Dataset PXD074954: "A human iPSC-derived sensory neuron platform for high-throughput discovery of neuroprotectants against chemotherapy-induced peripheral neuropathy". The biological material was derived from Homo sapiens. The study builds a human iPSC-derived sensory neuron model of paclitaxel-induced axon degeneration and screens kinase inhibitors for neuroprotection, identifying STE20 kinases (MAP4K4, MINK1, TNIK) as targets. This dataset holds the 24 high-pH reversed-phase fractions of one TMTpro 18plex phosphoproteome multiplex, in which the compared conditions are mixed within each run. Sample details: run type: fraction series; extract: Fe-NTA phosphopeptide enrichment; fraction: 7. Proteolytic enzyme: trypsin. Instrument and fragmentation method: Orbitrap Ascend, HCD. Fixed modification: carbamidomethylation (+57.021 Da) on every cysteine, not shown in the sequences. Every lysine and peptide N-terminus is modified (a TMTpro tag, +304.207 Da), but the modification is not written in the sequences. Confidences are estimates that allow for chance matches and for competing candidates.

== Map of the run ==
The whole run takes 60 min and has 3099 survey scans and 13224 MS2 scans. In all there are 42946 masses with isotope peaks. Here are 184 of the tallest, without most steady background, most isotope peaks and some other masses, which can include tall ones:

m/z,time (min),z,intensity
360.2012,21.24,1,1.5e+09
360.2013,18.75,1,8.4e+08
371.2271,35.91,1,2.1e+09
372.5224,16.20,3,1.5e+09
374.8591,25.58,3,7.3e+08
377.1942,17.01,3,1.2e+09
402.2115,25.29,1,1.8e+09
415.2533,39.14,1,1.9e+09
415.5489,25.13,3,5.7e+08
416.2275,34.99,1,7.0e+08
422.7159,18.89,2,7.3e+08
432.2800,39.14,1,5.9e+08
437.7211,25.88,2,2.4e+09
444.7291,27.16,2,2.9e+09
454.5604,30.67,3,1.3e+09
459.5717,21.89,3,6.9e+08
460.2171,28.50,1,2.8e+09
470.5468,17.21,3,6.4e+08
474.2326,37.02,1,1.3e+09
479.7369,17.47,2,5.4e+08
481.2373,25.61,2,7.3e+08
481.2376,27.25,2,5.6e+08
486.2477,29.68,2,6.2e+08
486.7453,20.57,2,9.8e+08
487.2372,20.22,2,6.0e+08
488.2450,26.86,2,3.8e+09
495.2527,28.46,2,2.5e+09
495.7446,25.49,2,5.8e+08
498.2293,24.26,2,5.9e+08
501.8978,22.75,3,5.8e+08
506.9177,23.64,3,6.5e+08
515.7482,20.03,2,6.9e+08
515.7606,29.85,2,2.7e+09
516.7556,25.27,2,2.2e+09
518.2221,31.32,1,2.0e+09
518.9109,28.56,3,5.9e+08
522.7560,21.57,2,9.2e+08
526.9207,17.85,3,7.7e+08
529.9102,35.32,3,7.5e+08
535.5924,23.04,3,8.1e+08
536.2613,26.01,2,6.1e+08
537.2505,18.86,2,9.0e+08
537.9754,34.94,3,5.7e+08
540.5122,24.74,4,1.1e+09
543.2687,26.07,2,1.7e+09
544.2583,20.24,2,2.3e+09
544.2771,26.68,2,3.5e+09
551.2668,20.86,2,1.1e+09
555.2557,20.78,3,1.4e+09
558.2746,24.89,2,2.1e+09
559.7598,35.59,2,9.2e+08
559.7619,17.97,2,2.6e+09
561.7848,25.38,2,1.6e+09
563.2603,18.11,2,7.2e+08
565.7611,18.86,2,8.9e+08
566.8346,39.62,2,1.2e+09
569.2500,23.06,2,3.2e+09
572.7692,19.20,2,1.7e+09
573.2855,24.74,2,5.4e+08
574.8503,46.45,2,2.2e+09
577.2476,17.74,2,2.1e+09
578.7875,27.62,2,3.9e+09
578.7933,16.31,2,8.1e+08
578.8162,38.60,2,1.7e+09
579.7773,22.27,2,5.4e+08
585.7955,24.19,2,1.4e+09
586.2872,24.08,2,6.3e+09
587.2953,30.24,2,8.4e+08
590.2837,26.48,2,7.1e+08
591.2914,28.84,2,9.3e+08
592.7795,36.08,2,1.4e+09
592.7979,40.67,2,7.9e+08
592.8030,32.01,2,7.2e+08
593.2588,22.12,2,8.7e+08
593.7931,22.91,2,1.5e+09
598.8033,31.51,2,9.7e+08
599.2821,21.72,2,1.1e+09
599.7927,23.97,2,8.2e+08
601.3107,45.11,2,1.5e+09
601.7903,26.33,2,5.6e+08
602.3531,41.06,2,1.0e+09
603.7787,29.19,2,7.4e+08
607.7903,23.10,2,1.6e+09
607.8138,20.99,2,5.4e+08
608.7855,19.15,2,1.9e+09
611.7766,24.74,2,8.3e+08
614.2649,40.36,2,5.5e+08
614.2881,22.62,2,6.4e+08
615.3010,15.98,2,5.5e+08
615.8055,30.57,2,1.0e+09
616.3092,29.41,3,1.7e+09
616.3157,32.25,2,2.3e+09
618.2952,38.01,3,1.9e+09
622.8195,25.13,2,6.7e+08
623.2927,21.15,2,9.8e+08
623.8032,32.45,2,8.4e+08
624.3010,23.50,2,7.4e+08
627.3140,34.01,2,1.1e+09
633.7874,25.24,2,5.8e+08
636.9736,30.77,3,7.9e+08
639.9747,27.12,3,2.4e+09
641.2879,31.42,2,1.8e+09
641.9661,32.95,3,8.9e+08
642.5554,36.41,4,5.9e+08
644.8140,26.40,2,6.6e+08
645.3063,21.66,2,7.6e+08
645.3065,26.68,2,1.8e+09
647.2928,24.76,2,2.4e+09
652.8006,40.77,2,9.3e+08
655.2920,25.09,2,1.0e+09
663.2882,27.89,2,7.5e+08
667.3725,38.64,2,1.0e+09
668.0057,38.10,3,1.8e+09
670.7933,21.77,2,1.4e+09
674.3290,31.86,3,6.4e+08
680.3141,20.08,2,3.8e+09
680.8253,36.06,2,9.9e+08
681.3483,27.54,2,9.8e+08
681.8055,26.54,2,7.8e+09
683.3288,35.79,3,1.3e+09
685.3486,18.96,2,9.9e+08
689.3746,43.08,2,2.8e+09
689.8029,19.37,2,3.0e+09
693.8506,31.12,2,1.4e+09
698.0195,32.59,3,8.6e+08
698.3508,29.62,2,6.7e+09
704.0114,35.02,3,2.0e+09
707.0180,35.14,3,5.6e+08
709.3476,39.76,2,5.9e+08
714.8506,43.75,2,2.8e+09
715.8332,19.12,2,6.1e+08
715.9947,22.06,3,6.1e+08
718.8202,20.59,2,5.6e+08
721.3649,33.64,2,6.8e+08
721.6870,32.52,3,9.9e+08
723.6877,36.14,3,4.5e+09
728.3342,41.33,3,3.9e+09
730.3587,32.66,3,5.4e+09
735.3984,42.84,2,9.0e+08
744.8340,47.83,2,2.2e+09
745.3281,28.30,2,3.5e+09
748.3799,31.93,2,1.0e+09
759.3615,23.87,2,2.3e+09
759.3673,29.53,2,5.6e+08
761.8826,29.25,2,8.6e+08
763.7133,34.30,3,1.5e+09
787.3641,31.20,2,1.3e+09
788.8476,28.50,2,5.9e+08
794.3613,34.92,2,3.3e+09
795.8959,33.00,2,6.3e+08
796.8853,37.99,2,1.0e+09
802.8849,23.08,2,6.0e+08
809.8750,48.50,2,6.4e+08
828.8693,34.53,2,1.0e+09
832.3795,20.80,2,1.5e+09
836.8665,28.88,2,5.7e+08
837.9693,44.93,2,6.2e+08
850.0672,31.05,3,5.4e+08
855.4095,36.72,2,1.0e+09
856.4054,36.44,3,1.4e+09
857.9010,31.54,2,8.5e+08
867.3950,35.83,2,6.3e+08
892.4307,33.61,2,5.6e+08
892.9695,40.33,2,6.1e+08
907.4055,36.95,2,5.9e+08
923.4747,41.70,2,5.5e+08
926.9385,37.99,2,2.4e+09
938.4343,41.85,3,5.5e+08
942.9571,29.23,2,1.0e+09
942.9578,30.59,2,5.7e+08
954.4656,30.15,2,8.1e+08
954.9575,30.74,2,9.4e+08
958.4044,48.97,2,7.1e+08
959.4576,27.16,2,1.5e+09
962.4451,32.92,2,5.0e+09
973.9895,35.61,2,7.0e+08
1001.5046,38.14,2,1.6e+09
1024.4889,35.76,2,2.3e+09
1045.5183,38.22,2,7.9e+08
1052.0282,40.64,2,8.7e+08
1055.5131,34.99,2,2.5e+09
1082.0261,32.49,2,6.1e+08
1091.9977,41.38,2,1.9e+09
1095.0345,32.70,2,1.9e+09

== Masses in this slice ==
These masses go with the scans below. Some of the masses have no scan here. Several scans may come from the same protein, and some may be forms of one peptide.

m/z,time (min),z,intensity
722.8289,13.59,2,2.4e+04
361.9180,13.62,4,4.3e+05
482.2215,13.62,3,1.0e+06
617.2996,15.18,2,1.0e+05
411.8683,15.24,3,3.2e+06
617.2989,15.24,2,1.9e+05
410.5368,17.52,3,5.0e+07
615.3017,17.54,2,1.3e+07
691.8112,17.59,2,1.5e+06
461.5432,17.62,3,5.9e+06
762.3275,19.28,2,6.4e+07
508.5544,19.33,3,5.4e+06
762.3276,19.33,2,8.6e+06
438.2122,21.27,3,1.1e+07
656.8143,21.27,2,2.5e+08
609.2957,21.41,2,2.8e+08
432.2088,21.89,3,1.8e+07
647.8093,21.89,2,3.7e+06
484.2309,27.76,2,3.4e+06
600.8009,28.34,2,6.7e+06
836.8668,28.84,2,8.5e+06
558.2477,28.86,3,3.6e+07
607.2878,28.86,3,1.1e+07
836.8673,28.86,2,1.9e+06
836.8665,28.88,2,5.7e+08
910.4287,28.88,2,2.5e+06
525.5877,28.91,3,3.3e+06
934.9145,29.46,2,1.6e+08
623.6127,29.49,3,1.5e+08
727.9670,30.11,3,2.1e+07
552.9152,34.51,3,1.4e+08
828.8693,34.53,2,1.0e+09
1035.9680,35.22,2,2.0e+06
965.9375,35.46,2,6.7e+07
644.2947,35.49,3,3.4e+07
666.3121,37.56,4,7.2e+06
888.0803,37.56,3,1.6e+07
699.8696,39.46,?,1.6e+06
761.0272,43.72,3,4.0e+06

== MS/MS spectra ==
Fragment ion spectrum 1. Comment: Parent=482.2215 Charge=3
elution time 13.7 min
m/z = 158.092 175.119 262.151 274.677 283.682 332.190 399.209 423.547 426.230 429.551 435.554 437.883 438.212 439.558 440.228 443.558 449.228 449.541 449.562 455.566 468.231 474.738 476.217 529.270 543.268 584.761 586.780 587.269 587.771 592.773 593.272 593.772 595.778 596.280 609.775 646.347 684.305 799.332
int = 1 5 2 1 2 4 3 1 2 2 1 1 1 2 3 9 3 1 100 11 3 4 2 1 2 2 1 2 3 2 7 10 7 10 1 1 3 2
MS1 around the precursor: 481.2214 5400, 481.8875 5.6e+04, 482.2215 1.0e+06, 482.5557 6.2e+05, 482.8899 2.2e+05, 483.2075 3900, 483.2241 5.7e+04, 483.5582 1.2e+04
Peak assignments:
158.092 → y1-NH3
175.119 → y1
262.151 → y2
274.677 → b2++
332.190 → b3++
399.209 → y3
440.228 → b5++
449.562 → parent-H3PO4+++
468.231 → y4-H3PO4
474.738 → b6-H3PO4++
476.217 → parent-H2O+++
543.268 → b7-H3PO4++
586.780 → b8-H3PO4++
646.347 → b3-NH3
684.305 → y6-H3PO4
799.332 → y7-H3PO4
Proposed sequence: SRDSES(+79.97)HSR 0.98
Protein: Scaffold attachment factor B1 (SAFB, Q15424)

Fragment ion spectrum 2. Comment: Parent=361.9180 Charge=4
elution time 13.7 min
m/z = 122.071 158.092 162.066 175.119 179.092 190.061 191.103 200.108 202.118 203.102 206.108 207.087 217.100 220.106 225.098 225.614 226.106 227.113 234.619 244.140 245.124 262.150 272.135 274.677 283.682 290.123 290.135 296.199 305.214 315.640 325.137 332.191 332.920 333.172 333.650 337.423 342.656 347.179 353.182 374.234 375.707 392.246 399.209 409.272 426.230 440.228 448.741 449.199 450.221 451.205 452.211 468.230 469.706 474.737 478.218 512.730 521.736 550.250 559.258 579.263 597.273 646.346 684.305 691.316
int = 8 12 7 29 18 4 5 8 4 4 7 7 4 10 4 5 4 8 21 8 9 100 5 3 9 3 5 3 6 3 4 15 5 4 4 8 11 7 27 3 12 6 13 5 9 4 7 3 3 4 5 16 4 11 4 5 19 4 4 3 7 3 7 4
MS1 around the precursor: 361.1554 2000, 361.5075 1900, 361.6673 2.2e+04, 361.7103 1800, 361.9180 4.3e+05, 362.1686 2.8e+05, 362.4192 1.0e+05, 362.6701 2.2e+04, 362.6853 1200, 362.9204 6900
Same neutral mass as scan 1, at another charge and at about the same time. Shared peaks include scan 1's b2++, b3++, b5++, y1, y2 and y3.
Peak assignments:
158.092 → y1-NH3
175.119 → y1
191.103 → y3-H2O++
200.108 → y3++
207.087 → internal HS-H2O
225.098 → internal HS
234.619 → y4-H3PO4++
244.140 → y2-H2O
245.124 → y2-NH3
262.150 → y2
272.135 → internal RD
274.677 → b2++
305.214 → intact tag
332.191 → b3++
337.423 → parent-H3PO4++++
342.656 → y6-H3PO4++
375.707 → b4++
392.246 → b1
399.209 → y3
440.228 → b5++
468.230 → y4-H3PO4
474.737 → b6-H3PO4++
478.218 → y8-H3PO4++
597.273 → y5-H3PO4
646.346 → b3-NH3
684.305 → y6-H3PO4
Proposed sequence: SRDSES(+79.97)HSR 0.99
Protein: Scaffold attachment factor B1 (SAFB, Q15424)

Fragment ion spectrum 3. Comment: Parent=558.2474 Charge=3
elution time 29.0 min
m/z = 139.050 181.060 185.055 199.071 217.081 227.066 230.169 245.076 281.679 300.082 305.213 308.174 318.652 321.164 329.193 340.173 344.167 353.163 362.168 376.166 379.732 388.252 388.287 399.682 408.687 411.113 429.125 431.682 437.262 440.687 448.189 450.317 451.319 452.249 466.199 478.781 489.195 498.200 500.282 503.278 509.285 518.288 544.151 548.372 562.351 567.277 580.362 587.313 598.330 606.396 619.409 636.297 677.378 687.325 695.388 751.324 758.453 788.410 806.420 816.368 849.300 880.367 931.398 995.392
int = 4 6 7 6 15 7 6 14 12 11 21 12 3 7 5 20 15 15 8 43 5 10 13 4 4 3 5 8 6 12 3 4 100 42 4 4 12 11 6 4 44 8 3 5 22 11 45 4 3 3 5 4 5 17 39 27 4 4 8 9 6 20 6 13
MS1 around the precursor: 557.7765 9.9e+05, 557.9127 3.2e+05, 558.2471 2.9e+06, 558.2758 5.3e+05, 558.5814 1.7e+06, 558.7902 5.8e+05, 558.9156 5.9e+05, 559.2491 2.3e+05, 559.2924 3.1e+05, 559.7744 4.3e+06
Peak assignments:
217.081 → internal DE-CO
227.066 → internal DE-H2O
245.076 → internal DE
281.679 → y2-H2O++
305.213 → intact tag
451.319 → y1
452.249 → b1
503.278 → b2-CH4SO
562.351 → y2-H2O
567.277 → b2
580.362 → y2
636.297 → b3-H3PO4
677.378 → y3-H2O
695.388 → y3
751.324 → b4-H3PO4
806.420 → y4-H2O
849.300 → b4
880.367 → b5-H3PO4
995.392 → b6-H3PO4
Proposed sequence: M(+15.99)DS(+79.97)DEDEK 0.99
Protein: Protein IWS1 homolog (IWS1, Q96ST2)

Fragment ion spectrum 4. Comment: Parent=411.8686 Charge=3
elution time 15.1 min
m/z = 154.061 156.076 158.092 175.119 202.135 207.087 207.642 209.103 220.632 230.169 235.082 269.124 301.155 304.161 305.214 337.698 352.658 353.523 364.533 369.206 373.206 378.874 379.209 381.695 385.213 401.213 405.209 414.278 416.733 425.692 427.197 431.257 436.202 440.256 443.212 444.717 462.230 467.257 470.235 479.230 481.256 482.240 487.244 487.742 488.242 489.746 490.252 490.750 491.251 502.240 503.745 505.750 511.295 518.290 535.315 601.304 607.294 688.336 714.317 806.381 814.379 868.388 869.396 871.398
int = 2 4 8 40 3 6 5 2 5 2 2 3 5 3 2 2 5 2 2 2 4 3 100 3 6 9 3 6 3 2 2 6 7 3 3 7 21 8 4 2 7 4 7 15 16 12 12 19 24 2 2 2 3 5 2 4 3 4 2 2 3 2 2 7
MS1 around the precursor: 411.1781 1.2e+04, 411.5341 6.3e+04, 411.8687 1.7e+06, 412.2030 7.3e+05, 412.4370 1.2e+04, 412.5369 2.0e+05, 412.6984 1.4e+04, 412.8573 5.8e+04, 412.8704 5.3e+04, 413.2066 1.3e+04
Peak assignments:
158.092 → y1-NH3
175.119 → y1
301.155 → y5-NH3++
304.161 → y2
305.214 → intact tag
337.698 → b4-H3PO4++
379.209 → parent-H3PO4+++
381.695 → y7++
405.209 → y3
416.733 → b6-H3PO4++
431.257 → b2-H3PO4
462.230 → y4
481.256 → b7-H3PO4++
518.290 → b3-H3PO4
601.304 → y5-NH3
688.336 → y6-NH3
Proposed sequence: S(+79.97)GSRGTER 0.98
Protein: Scaffold attachment factor B1 (SAFB, Q15424)

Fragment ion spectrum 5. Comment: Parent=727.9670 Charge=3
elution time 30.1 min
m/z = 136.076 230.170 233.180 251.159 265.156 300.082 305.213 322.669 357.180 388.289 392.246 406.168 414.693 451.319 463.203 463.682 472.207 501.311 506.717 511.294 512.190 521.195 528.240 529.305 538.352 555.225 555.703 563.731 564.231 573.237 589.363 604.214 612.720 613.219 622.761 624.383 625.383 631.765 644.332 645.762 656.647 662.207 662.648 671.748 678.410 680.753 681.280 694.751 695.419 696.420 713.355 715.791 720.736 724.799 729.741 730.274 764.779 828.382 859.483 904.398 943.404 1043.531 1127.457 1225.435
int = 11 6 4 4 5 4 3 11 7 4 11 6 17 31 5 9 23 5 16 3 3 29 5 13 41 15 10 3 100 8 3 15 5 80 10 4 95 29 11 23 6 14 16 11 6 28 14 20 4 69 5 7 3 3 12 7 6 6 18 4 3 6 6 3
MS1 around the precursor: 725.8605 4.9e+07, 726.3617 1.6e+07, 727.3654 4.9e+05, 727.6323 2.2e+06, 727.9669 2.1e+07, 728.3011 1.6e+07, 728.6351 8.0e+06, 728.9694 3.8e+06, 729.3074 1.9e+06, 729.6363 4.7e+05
Peak assignments:
136.076 → immonium Y
265.156 → b2++
305.213 → intact tag
322.669 → b3++
357.180 → b4-H3PO4++
392.246 → b1
406.168 → b4++
414.693 → b5-H3PO4++
451.319 → y1
463.682 → b5++
472.207 → b6-H3PO4++
501.311 → a2
511.294 → b2-H2O
512.190 → b6-H2O++
521.195 → b6++
529.305 → b2
538.352 → y2
555.703 → b7-H3PO4++
613.219 → b8-H3PO4++
625.383 → y3
644.332 → b3
662.207 → b8++
678.410 → y4-H2O
694.751 → b9-H3PO4++
696.420 → y4
713.355 → b4-H3PO4
730.274 → b10-H3PO4++
828.382 → b5-H3PO4
859.483 → y5
943.404 → b6-H3PO4
1043.531 → y7-H3PO4
1225.435 → b8-H3PO4
Proposed sequence: SHDS(+79.97)DDS(+79.97)DYASSK 0.99
Protein: G patch domain-containing protein 8 (GPATCH8, Q9UKJ3)

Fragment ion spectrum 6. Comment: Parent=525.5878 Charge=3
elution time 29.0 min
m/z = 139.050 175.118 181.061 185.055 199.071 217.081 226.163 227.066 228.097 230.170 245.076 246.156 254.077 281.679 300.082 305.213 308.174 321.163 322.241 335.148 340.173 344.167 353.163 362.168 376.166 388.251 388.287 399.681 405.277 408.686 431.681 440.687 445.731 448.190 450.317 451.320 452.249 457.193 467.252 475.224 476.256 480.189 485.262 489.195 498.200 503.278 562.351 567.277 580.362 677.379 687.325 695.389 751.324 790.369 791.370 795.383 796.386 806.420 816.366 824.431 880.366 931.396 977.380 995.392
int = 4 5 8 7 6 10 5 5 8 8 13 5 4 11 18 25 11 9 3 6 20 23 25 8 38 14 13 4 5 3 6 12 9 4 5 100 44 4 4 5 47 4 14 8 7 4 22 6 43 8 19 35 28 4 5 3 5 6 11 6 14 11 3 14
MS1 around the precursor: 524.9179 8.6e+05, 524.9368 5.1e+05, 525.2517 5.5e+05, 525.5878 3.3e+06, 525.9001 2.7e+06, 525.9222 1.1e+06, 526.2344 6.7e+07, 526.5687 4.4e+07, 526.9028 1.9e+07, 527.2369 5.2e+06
Relative to scan 3, the neutral mass is about 97.98 Da lighter. Recurring here: scan 3's b1, b2, y1, y2 and y3. Shifted by that mass: scan 3's b4 to 751.324.
Peak assignments:
185.055 → internal DS(-18.01)
217.081 → internal DE-CO
226.163 → y1++
227.066 → internal DE-H2O
245.076 → internal DE
281.679 → y2-H2O++
300.082 → internal DS(-18.01)D
305.213 → intact tag
451.320 → y1
452.249 → b1
503.278 → b2-CH4SO
562.351 → y2-H2O
567.277 → b2
580.362 → y2
677.379 → y3-H2O
687.325 → b4-CH4SO
695.389 → y3
751.324 → b4
806.420 → y4-H2O
816.366 → b5-CH4SO
824.431 → y4
880.366 → b5
931.396 → b6-CH4SO
977.380 → b6-H2O
995.392 → b6
Proposed sequence: M(+15.99)DS(-18.01)DEDEK 0.85; alternatively something else 0.15
Protein: Protein IWS1 homolog (IWS1, Q96ST2)

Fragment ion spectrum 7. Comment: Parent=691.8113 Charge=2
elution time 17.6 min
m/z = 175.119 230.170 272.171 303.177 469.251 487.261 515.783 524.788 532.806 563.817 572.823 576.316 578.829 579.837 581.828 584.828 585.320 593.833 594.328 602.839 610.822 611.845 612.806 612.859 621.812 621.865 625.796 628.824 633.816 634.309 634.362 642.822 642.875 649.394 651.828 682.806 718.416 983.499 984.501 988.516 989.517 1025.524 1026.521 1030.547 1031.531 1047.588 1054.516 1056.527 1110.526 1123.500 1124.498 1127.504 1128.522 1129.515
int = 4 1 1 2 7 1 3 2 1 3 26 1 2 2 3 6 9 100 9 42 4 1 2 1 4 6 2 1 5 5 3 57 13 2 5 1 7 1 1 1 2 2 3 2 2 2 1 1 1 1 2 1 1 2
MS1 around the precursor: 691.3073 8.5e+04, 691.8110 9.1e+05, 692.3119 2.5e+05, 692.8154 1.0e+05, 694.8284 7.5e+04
Peak assignments:
175.119 → y1
303.177 → y2
469.251 → y4-H3PO4
642.822 → parent-H3PO4++
649.394 → b3
682.806 → parent-H2O++
718.416 → b4-H3PO4
1110.526 → b7-H3PO4
Proposed sequence: STRS(+79.97)PS(+79.97)QR 0.95
Protein: G patch domain-containing protein 8 (GPATCH8, Q9UKJ3)

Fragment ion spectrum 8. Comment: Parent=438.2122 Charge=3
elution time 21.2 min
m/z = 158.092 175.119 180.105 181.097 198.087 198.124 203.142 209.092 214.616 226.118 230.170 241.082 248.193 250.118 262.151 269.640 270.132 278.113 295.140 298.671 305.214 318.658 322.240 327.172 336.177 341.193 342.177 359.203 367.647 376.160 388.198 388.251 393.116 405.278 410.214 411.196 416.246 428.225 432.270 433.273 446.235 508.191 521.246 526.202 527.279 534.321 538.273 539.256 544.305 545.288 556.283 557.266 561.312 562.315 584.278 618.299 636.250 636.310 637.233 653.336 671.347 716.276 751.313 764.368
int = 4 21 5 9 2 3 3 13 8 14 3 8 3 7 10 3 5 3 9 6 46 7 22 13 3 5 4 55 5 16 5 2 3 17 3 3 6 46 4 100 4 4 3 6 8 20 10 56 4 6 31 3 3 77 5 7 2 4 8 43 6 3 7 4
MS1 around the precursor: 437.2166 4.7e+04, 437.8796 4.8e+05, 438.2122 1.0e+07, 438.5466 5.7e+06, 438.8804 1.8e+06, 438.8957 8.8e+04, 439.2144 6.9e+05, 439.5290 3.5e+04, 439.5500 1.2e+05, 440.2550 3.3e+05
Peak assignments:
158.092 → y1-NH3
175.119 → y1
180.105 → y3++
198.124 → internal PQ-CO
214.616 → y4-H3PO4++
226.118 → internal PQ
262.151 → y2
305.214 → intact tag
327.172 → y6-H3PO4++
341.193 → y3-H2O
342.177 → y3-NH3
359.203 → y3
367.647 → y6-NH3++
376.160 → y6++
393.116 → internal PQS(+79.97)
405.278 → a1
428.225 → y4-H3PO4
433.273 → b1
508.191 → y4-H2O
526.202 → y4
534.321 → a2
544.305 → b2-H2O
545.288 → b2-NH3
556.283 → y5-H3PO4
562.315 → b2
636.250 → y5-H2O
637.233 → y5-NH3
653.336 → y6-H3PO4
751.313 → y6
Proposed sequence: QEPQS(+79.97)PSR 0.99
Protein: Splicing factor Cactin (CACTIN, Q8WUQ7)

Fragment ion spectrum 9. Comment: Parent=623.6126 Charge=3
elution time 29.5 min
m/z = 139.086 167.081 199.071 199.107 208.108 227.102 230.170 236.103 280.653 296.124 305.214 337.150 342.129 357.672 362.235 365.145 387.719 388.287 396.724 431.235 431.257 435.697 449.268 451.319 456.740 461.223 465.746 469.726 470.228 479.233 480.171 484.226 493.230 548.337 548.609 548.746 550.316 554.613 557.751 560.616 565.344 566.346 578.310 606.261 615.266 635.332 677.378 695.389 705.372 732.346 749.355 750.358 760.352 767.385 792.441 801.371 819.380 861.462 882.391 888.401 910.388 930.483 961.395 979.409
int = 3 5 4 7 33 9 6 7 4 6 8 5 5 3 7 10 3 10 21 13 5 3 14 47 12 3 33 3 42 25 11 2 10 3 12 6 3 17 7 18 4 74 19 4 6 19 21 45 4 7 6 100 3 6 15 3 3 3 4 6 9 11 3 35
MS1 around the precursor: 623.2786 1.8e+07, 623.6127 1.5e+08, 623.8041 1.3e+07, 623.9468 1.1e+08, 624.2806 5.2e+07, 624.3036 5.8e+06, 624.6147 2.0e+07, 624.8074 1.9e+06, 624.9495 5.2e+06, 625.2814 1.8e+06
Peak assignments:
199.107 → internal PE-CO
227.102 → internal PE
305.214 → intact tag
342.129 → internal PED
362.235 → b1
387.719 → y4-H2O++
396.724 → y4++
431.235 → y5-H3PO4++
431.257 → b2-H2O
449.268 → b2
451.319 → y1
548.337 → y2-H2O
550.316 → a3
566.346 → y2
578.310 → b3
635.332 → b4
677.378 → y3-H2O
695.389 → y3
732.346 → b5-H2O
750.358 → b5
792.441 → y4
861.462 → y5-H3PO4
882.391 → a6
910.388 → b6
979.409 → b7-H3PO4
Proposed sequence: GSEGDCS(+79.97)PEDK 0.99
Protein: G patch domain-containing protein 8 (GPATCH8, Q9UKJ3)

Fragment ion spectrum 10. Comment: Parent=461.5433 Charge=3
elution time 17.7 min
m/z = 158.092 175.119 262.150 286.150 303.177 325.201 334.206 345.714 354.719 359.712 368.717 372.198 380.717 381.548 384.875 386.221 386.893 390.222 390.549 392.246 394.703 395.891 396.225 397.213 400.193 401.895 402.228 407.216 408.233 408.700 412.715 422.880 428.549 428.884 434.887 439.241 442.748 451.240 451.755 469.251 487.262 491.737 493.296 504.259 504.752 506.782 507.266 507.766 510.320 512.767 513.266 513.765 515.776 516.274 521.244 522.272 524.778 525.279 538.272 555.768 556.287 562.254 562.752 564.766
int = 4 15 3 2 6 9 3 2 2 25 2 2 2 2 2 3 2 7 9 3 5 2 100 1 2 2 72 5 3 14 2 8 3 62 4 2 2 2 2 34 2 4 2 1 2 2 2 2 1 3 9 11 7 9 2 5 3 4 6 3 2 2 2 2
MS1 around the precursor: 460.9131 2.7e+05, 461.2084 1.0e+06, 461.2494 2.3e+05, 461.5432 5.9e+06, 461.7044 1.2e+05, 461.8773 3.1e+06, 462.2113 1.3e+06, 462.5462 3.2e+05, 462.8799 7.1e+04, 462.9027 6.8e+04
Peak assignments:
158.092 → y1-NH3
175.119 → y1
286.150 → y2-NH3
303.177 → y2
325.201 → b3++
359.712 → b4-H3PO4++
372.198 → y3-H3PO4
392.246 → b1
408.233 → b5-H3PO4++
408.700 → b4++
428.884 → parent-H3PO4+++
469.251 → y4-H3PO4
491.737 → b6-H3PO4++
493.296 → b2
555.768 → b7-H3PO4++
Proposed sequence: STRS(+79.97)PS(+79.97)QR 0.98
Protein: G patch domain-containing protein 8 (GPATCH8, Q9UKJ3)

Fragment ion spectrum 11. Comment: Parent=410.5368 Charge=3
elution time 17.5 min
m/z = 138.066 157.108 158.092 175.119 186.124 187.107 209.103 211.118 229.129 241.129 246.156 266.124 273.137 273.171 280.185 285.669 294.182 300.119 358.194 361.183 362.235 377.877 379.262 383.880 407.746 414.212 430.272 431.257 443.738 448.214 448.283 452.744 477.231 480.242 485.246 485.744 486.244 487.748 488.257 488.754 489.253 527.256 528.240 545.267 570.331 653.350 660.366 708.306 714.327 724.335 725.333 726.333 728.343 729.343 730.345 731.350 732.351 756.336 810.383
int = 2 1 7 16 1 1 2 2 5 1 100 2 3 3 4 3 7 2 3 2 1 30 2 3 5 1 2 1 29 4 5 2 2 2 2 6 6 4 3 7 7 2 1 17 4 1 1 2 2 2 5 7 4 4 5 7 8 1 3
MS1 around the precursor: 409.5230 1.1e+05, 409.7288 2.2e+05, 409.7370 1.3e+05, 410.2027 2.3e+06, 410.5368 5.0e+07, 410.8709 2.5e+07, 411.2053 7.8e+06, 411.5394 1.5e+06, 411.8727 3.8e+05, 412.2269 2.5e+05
Peak assignments:
157.108 → y1-H2O
158.092 → y1-NH3
175.119 → y1
229.129 → y2-NH3
246.156 → y2
273.137 → y5++
294.182 → b3-H3PO4++
300.119 → internal PSD
361.183 → y3
362.235 → b1
377.877 → parent-H3PO4+++
431.257 → b2-H3PO4
443.738 → b6-H3PO4++
448.214 → y4
527.256 → y5-H2O
528.240 → b7++
545.267 → y5
Proposed sequence: GS(+79.97)RPSDAR 0.99
Protein: Scaffold attachment factor B1 (SAFB, Q15424)

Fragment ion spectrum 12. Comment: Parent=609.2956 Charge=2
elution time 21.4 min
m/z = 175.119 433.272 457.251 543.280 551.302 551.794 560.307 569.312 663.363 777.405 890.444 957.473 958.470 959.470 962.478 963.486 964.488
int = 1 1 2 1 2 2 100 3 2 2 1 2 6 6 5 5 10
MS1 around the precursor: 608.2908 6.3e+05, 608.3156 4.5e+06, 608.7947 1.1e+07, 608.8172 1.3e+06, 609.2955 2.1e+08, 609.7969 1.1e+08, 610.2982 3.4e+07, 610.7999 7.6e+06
Peak assignments:
175.119 → y1
433.272 → b1
457.251 → y4-H3PO4
560.307 → parent-H3PO4++
663.363 → b3
777.405 → b4
Proposed sequence: QTENVS(+79.97)R 0.65; alternatively something else 0.35
Protein: Microtubule-associated protein 1S (MAP1S, Q66K74), if the peptide is right

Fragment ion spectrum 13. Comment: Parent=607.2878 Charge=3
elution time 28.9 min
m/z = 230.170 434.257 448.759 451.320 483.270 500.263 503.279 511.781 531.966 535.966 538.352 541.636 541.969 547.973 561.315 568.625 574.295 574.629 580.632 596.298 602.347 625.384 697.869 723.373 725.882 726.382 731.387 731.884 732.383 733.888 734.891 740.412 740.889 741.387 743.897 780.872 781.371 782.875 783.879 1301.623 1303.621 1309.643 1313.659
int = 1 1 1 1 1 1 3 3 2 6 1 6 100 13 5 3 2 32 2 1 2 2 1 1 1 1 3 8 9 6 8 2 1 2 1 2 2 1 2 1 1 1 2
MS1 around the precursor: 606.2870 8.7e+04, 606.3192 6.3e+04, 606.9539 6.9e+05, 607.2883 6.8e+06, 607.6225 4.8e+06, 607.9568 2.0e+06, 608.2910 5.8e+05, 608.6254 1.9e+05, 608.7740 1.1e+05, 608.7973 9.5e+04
Peak assignments:
434.257 → b1
448.759 → y5++
451.320 → y1
483.270 → y6-H3PO4++
503.279 → b2-H3PO4
511.781 → y7-H3PO4++
538.352 → y2
561.315 → y8-H3PO4++
574.629 → parent-H3PO4+++
602.347 → b3-H3PO4
625.384 → y3
740.412 → y4
Proposed sequence: ES(+79.97)VGS(+79.97)RDSSK 0.99
Protein: Microtubule-associated protein 1S (MAP1S, Q66K74)

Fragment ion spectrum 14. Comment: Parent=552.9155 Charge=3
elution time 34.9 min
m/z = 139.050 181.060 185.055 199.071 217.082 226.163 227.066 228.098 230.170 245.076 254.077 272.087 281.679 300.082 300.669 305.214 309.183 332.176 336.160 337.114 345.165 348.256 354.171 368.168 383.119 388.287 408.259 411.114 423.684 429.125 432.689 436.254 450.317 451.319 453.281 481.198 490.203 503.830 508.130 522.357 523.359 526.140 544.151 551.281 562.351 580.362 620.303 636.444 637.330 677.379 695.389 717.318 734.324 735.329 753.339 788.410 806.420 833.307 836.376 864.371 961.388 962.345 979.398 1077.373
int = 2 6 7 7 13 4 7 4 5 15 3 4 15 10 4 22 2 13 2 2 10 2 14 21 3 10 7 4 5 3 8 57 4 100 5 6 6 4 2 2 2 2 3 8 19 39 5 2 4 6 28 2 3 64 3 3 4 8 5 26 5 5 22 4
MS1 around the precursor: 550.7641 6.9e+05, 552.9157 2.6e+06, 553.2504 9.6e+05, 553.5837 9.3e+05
Against scan 3, this peptide measures about 16.00 Da lighter. The peaks in common include scan 3's y1, y2 and y3. Moved by the same mass: scan 3's b1 to 436.254, b2 to 551.281, b4 to 833.307.
Peak assignments:
217.082 → internal DE-CO
226.163 → y1++
227.066 → internal DE-H2O
245.076 → internal DE
281.679 → y2-H2O++
305.214 → intact tag
408.259 → a1
436.254 → b1
451.319 → y1
551.281 → b2
562.351 → y2-H2O
580.362 → y2
620.303 → b3-H3PO4
677.379 → y3-H2O
695.389 → y3
735.329 → b4-H3PO4
806.420 → y4-H2O
833.307 → b4
864.371 → b5-H3PO4
962.345 → b5
979.398 → b6-H3PO4
1077.373 → b6
Proposed sequence: MDS(+79.97)DEDEK 0.99
Protein: Protein IWS1 homolog (IWS1, Q96ST2)

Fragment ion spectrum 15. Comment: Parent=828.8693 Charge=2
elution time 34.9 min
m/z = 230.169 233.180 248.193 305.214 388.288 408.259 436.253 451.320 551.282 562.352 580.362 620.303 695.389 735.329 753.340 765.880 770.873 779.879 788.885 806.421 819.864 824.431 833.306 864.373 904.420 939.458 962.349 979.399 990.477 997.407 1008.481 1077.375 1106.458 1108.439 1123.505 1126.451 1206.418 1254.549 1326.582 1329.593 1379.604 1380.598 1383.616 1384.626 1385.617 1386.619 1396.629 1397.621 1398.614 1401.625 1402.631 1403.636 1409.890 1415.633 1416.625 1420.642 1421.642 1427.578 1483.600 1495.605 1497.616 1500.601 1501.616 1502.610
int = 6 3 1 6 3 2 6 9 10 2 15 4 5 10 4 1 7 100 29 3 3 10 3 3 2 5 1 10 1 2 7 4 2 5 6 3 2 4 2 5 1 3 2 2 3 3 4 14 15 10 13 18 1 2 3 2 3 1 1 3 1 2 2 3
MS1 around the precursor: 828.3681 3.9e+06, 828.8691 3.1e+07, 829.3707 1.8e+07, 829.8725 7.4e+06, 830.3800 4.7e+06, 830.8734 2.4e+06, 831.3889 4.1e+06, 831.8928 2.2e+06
Same neutral mass as scan 14, at another charge and at about the same time. Recurring here: scan 14's b1, b2, b4, b5, b6, y1, y2 and y3.
Peak assignments:
305.214 → intact tag
408.259 → a1
436.253 → b1
451.320 → y1
551.282 → b2
562.352 → y2-H2O
580.362 → y2
620.303 → b3-H3PO4
695.389 → y3
735.329 → b4-H3PO4
779.879 → parent-H3PO4++
806.421 → y4-H2O
819.864 → parent-H2O++
824.431 → y4
833.306 → b4
864.373 → b5-H3PO4
939.458 → y5
962.349 → b5
979.399 → b6-H3PO4
1008.481 → y6-H3PO4
1077.375 → b6
1106.458 → y6
1108.439 → b7-H3PO4
1123.505 → y7-H3PO4
1206.418 → b7
Proposed sequence: MDS(+79.97)DEDEK 0.99
Protein: Protein IWS1 homolog (IWS1, Q96ST2)

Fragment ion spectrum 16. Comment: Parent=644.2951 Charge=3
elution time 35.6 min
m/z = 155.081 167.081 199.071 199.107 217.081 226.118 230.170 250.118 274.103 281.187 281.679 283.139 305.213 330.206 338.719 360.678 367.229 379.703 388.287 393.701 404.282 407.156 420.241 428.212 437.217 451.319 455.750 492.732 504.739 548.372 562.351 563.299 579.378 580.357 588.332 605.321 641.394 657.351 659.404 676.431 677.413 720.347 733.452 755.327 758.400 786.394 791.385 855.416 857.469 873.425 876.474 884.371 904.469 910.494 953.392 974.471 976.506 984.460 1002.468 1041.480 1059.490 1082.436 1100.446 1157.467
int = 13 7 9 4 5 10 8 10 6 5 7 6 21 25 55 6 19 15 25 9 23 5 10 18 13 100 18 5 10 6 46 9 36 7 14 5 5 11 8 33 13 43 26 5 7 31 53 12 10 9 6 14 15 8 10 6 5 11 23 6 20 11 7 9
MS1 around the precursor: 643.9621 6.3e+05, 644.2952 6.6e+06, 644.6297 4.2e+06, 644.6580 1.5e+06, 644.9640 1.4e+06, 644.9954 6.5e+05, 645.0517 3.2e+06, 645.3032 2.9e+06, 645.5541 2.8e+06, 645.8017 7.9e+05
Peak assignments:
155.081 → internal GP
199.071 → internal ES-H2O
217.081 → internal ES
226.118 → internal PQ
274.103 → internal SEG
281.679 → y2-NH3++
283.139 → internal GPQ
305.213 → intact tag
330.206 → y3-NH3++
338.719 → y3++
367.229 → y4++
404.282 → b1
451.319 → y1
562.351 → y2-NH3
579.378 → y2
588.332 → b3-H3PO4
659.404 → y3-NH3
676.431 → y3
733.452 → y4
755.327 → b4-H3PO4
884.371 → b5-H3PO4
1100.446 → b7-H3PO4
1157.467 → b8-H3PO4
Proposed sequence: VS(+79.97)DS(+79.97)ESEGPQK 0.95
Protein: Protein IWS1 homolog (IWS1, Q96ST2)

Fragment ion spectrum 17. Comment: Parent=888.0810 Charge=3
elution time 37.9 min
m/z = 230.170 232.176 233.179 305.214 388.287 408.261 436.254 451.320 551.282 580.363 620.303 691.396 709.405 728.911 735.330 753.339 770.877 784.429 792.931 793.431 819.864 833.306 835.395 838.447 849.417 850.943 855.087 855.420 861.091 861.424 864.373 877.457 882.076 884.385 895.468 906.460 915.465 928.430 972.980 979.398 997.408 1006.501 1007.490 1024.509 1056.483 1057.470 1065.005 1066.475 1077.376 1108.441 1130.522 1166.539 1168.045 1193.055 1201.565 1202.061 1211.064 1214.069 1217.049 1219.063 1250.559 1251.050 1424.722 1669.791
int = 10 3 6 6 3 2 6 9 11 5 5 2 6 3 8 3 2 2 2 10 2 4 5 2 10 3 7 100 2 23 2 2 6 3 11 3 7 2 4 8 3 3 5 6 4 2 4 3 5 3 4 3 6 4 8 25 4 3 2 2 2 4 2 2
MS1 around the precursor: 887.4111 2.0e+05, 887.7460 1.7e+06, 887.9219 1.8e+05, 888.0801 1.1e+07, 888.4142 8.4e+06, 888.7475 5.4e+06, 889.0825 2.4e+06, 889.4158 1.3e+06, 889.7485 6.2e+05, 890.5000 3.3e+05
Against scan 14, this peptide measures about 1005.50 Da heavier. The peaks in common include that scan's b1, b2, b4, b6, y1 and y2. Moved by the same mass, divided by the ion's charge: that scan's y1++ to 728.911 (y7++ here).
Peak assignments:
305.214 → intact tag
408.261 → a1
436.254 → b1
451.320 → y1
551.282 → b2
580.363 → y2
620.303 → b3-H3PO4
691.396 → y3-H2O
709.405 → y3
728.911 → y7++
735.330 → b4-H3PO4
770.877 → b8-H3PO4++
784.429 → y8-H2O++
793.431 → y8++
819.864 → b8++
833.306 → b4
835.395 → b9-H3PO4++
838.447 → y4
850.943 → y9++
855.420 → parent-H3PO4+++
864.373 → b5-H3PO4
877.457 → y5-H2O
882.076 → parent-H2O+++
884.385 → b9++
895.468 → y5
906.460 → y10-H2O++
915.465 → y10++
928.430 → b11-H3PO4++
972.980 → y11++
979.398 → b6-H3PO4
1006.501 → y6-H2O
1007.490 → y6-NH3
1024.509 → y6
1056.483 → y12++
1057.470 → b13-H3PO4++
1065.005 → y13-H3PO4++
1077.376 → b6
1108.441 → b7-H3PO4
1669.791 → b9-H3PO4
Proposed sequence: MDS(+79.97)DEDEKEGEEEK 0.99
Protein: Protein IWS1 homolog (IWS1, Q96ST2)

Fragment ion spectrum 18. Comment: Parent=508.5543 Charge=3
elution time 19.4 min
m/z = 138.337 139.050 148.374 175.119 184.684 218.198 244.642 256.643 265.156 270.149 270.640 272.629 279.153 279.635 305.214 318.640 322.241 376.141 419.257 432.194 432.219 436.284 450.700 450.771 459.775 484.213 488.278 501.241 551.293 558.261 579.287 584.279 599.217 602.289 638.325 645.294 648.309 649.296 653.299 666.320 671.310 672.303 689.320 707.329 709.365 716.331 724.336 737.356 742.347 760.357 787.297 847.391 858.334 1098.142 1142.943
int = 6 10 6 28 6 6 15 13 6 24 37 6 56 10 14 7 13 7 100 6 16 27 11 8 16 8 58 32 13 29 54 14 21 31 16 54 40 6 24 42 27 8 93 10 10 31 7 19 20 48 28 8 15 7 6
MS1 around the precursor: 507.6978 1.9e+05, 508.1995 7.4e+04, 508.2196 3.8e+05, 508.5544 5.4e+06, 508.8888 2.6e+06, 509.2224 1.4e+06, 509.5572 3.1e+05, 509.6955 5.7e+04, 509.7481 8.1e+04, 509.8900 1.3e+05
Peak assignments:
175.119 → y1
305.214 → intact tag
419.257 → b1
432.219 → y3
501.241 → y4-H3PO4
551.293 → a2
579.287 → b2
599.217 → y4
602.289 → y5-H3PO4
638.325 → a3
648.309 → b3-H2O
649.296 → b3-NH3
666.320 → b3
689.320 → y6-H3PO4
709.365 → a4
737.356 → b4
760.357 → y7-H3PO4
787.297 → y6
847.391 → y8-H3PO4
858.334 → y7
Proposed sequence: NCSASTS(+79.97)QER 0.98
Protein: Isoform 3 of ADP-ribosylation factor-like protein 6-interacting protein 4 (ARL6IP4, Q66PJ3-3) (or a close relative)

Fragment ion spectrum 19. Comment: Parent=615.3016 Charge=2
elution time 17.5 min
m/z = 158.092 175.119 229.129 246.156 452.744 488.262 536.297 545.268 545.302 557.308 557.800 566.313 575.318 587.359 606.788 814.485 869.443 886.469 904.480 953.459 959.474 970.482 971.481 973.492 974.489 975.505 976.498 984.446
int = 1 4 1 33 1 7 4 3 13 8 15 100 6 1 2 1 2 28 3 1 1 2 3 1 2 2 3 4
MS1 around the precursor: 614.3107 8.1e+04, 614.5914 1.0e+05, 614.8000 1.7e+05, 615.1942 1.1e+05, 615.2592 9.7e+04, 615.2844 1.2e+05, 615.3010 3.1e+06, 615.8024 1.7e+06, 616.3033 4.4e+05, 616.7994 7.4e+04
Same neutral mass as scan 11, at another charge and at about the same time. Recurring here: that scan's y1, y2 and y5.
Peak assignments:
158.092 → y1-NH3
175.119 → y1
229.129 → y2-NH3
246.156 → y2
545.268 → y5
566.313 → parent-H3PO4++
587.359 → b3-H3PO4
606.788 → parent-NH3++
886.469 → b6-H3PO4
984.446 → b6
Proposed sequence: GS(+79.97)RPSDAR 0.90
Protein: Scaffold attachment factor B1 (SAFB, Q15424)

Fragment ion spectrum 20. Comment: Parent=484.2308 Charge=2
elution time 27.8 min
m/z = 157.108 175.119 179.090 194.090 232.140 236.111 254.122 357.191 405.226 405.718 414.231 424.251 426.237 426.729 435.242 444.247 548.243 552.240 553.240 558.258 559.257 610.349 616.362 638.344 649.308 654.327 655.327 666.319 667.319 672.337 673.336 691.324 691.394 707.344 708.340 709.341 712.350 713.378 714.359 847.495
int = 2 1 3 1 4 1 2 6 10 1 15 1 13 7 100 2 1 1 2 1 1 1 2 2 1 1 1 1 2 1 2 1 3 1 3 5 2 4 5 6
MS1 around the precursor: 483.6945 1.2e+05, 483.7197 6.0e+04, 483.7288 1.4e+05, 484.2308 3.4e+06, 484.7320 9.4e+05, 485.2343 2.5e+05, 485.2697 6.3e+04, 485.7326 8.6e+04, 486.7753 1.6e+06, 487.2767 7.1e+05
Peak assignments: no ion series assigned
Proposed sequence: no peptide assigned

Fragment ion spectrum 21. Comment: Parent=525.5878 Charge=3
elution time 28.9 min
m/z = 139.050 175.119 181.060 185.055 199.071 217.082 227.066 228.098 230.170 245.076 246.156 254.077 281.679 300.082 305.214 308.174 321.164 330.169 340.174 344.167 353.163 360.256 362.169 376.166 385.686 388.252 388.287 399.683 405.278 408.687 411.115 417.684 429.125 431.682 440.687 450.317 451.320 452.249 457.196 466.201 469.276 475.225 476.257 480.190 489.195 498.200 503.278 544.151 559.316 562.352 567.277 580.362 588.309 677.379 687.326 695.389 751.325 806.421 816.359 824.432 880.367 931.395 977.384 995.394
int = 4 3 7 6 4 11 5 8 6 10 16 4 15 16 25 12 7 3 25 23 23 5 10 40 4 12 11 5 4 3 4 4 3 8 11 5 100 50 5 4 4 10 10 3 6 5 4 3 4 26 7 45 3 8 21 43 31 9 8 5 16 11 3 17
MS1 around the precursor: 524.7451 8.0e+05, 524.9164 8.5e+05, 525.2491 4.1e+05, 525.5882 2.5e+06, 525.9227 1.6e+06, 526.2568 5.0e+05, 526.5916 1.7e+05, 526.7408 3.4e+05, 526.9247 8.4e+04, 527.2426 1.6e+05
The same precursor as scan 6 and at about the same time. Recurring here: that scan's b2, b4, b5, b6, y1, y2, y3 and y4.
Peak assignments:
185.055 → internal DS(-18.01)
217.082 → internal DE-CO
227.066 → internal DE-H2O
245.076 → internal DE
281.679 → y2-H2O++
300.082 → internal DS(-18.01)D
305.214 → intact tag
429.125 → internal DS(-18.01)DE
451.320 → y1
452.249 → b1
503.278 → b2-CH4SO
562.352 → y2-H2O
567.277 → b2
580.362 → y2
677.379 → y3-H2O
687.326 → b4-CH4SO
695.389 → y3
751.325 → b4
806.421 → y4-H2O
824.432 → y4
880.367 → b5
931.395 → b6-CH4SO
977.384 → b6-H2O
995.394 → b6
Proposed sequence: M(+15.99)DS(-18.01)DEDEK 0.85; alternatively something else 0.15
Protein: Protein IWS1 homolog (IWS1, Q96ST2)

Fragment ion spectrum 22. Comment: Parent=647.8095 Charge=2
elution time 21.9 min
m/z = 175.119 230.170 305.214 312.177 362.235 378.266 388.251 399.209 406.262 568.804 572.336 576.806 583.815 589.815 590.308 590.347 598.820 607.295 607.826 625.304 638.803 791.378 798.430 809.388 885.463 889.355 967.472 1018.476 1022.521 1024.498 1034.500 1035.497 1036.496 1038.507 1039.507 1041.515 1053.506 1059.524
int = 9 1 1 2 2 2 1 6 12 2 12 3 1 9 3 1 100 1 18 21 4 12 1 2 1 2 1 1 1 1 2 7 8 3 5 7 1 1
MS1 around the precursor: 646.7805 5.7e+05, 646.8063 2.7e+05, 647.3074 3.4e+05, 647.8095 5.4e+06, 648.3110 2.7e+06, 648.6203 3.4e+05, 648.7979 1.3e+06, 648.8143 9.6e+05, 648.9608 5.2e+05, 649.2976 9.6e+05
Peak assignments:
175.119 → y1
305.214 → intact tag
312.177 → y2
378.266 → a1
399.209 → y3
406.262 → b1
572.336 → b3-H3PO4
598.820 → parent-H3PO4++
607.295 → y5-H2O
625.304 → y5
638.803 → parent-H2O++
791.378 → y7-H3PO4
798.430 → b5-H3PO4
885.463 → b6-H3PO4
889.355 → y7
1022.521 → b7-H3PO4
Proposed sequence: TPS(+79.97)PESHR 0.98
Protein: Microtubule-associated protein 1S (MAP1S, Q66K74)

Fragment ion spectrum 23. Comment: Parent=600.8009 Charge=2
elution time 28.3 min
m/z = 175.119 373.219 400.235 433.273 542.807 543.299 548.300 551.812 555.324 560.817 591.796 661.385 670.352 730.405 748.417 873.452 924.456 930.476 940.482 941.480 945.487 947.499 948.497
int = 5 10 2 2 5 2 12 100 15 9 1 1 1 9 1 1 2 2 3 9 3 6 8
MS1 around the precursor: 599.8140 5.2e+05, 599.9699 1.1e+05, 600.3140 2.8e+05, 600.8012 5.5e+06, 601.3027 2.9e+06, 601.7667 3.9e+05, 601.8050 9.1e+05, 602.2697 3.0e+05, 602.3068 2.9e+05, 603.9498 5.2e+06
Peak assignments:
175.119 → y1
373.219 → y3
433.273 → b1
548.300 → b2
551.812 → parent-H3PO4++
555.324 → y5-H3PO4
591.796 → parent-H2O++
661.385 → b3
670.352 → y6-H3PO4
730.405 → b4-H3PO4
Proposed sequence: QDIS(+79.97)PTR 0.95; alternatively QDISPT(+79.97)R 0.05
Positional isomers that this scan does not fully resolve.
Protein: Amyloid-beta A4 precursor protein-binding family A member 1 (APBA1, Q02410)

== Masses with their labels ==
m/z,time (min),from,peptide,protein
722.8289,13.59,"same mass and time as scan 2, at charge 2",SRDSES(+79.97)HSR,SAFB
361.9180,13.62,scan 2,SRDSES(+79.97)HSR,SAFB
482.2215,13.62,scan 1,SRDSES(+79.97)HSR,SAFB
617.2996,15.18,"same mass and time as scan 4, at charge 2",S(+79.97)GSRGTER,SAFB
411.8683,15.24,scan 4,S(+79.97)GSRGTER,SAFB
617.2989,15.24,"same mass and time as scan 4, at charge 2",S(+79.97)GSRGTER,SAFB
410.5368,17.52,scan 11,GS(+79.97)RPSDAR,SAFB
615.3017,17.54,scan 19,GS(+79.97)RPSDAR,SAFB
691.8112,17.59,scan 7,STRS(+79.97)PS(+79.97)QR,GPATCH8
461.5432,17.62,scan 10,STRS(+79.97)PS(+79.97)QR,GPATCH8
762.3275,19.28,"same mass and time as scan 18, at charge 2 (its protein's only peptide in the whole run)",NCSASTS(+79.97)QER,ARL6IP4 (or a close relative) (rests on one peptide)
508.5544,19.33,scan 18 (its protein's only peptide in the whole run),NCSASTS(+79.97)QER,ARL6IP4 (or a close relative) (rests on one peptide)
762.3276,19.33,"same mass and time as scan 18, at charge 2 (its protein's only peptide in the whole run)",NCSASTS(+79.97)QER,ARL6IP4 (or a close relative) (rests on one peptide)
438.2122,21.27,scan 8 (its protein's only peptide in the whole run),QEPQS(+79.97)PSR,CACTIN (rests on one peptide)
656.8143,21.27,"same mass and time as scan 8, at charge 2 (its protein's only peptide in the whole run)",QEPQS(+79.97)PSR,CACTIN (rests on one peptide)
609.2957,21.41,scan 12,QTENVS(+79.97)R (uncertain),"MAP1S, if the peptide is right"
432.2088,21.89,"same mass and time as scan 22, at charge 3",TPS(+79.97)PESHR,MAP1S
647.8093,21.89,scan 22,TPS(+79.97)PESHR,MAP1S
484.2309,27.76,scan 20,unlabelled,-
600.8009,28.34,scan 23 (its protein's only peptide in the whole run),QDIS(+79.97)PTR (site uncertain),APBA1 (rests on one peptide)
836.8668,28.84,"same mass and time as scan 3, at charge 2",M(+15.99)DS(+79.97)DEDEK,IWS1
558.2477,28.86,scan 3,M(+15.99)DS(+79.97)DEDEK,IWS1
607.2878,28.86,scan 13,ES(+79.97)VGS(+79.97)RDSSK,MAP1S
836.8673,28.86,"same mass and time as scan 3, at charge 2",M(+15.99)DS(+79.97)DEDEK,IWS1
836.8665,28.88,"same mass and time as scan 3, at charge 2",M(+15.99)DS(+79.97)DEDEK,IWS1
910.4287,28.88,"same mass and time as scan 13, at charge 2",ES(+79.97)VGS(+79.97)RDSSK,MAP1S
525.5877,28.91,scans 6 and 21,M(+15.99)DS(-18.01)DEDEK,IWS1
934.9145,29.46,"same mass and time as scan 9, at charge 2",GSEGDCS(+79.97)PEDK,GPATCH8
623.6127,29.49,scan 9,GSEGDCS(+79.97)PEDK,GPATCH8
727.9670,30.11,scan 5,SHDS(+79.97)DDS(+79.97)DYASSK,GPATCH8
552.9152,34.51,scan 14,MDS(+79.97)DEDEK,IWS1
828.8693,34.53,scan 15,MDS(+79.97)DEDEK,IWS1
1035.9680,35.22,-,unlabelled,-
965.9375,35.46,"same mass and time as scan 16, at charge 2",VS(+79.97)DS(+79.97)ESEGPQK,IWS1
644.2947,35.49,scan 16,VS(+79.97)DS(+79.97)ESEGPQK,IWS1
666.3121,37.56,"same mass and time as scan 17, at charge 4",MDS(+79.97)DEDEKEGEEEK,IWS1
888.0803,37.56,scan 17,MDS(+79.97)DEDEKEGEEEK,IWS1
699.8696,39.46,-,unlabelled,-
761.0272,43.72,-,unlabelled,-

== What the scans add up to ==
- Scans 1, 2, 4, 11 and 19: 3 peptides of Scaffold attachment factor B1 (SAFB, Q15424). These scans cover residues 555-562, 614-622 and 903-910 of its 915 residues.
- Scans 3, 6, 14, 15, 16, 17 and 21: 3 peptides of Protein IWS1 homolog (IWS1, Q96ST2). These scans cover residues 299-309 and 375-388 of its 819 residues.
- Scans 5, 7, 9 and 10: 3 peptides of G patch domain-containing protein 8 (GPATCH8, Q9UKJ3). These scans cover residues 908-920, 995-1002 and 1075-1085 of its 1502 residues.
- Scans 13 and 22: 2 peptides of Microtubule-associated protein 1S (MAP1S, Q66K74). These scans cover residues 474-483 and 638-645 of its 1059 residues. Scan 12 may belong here too.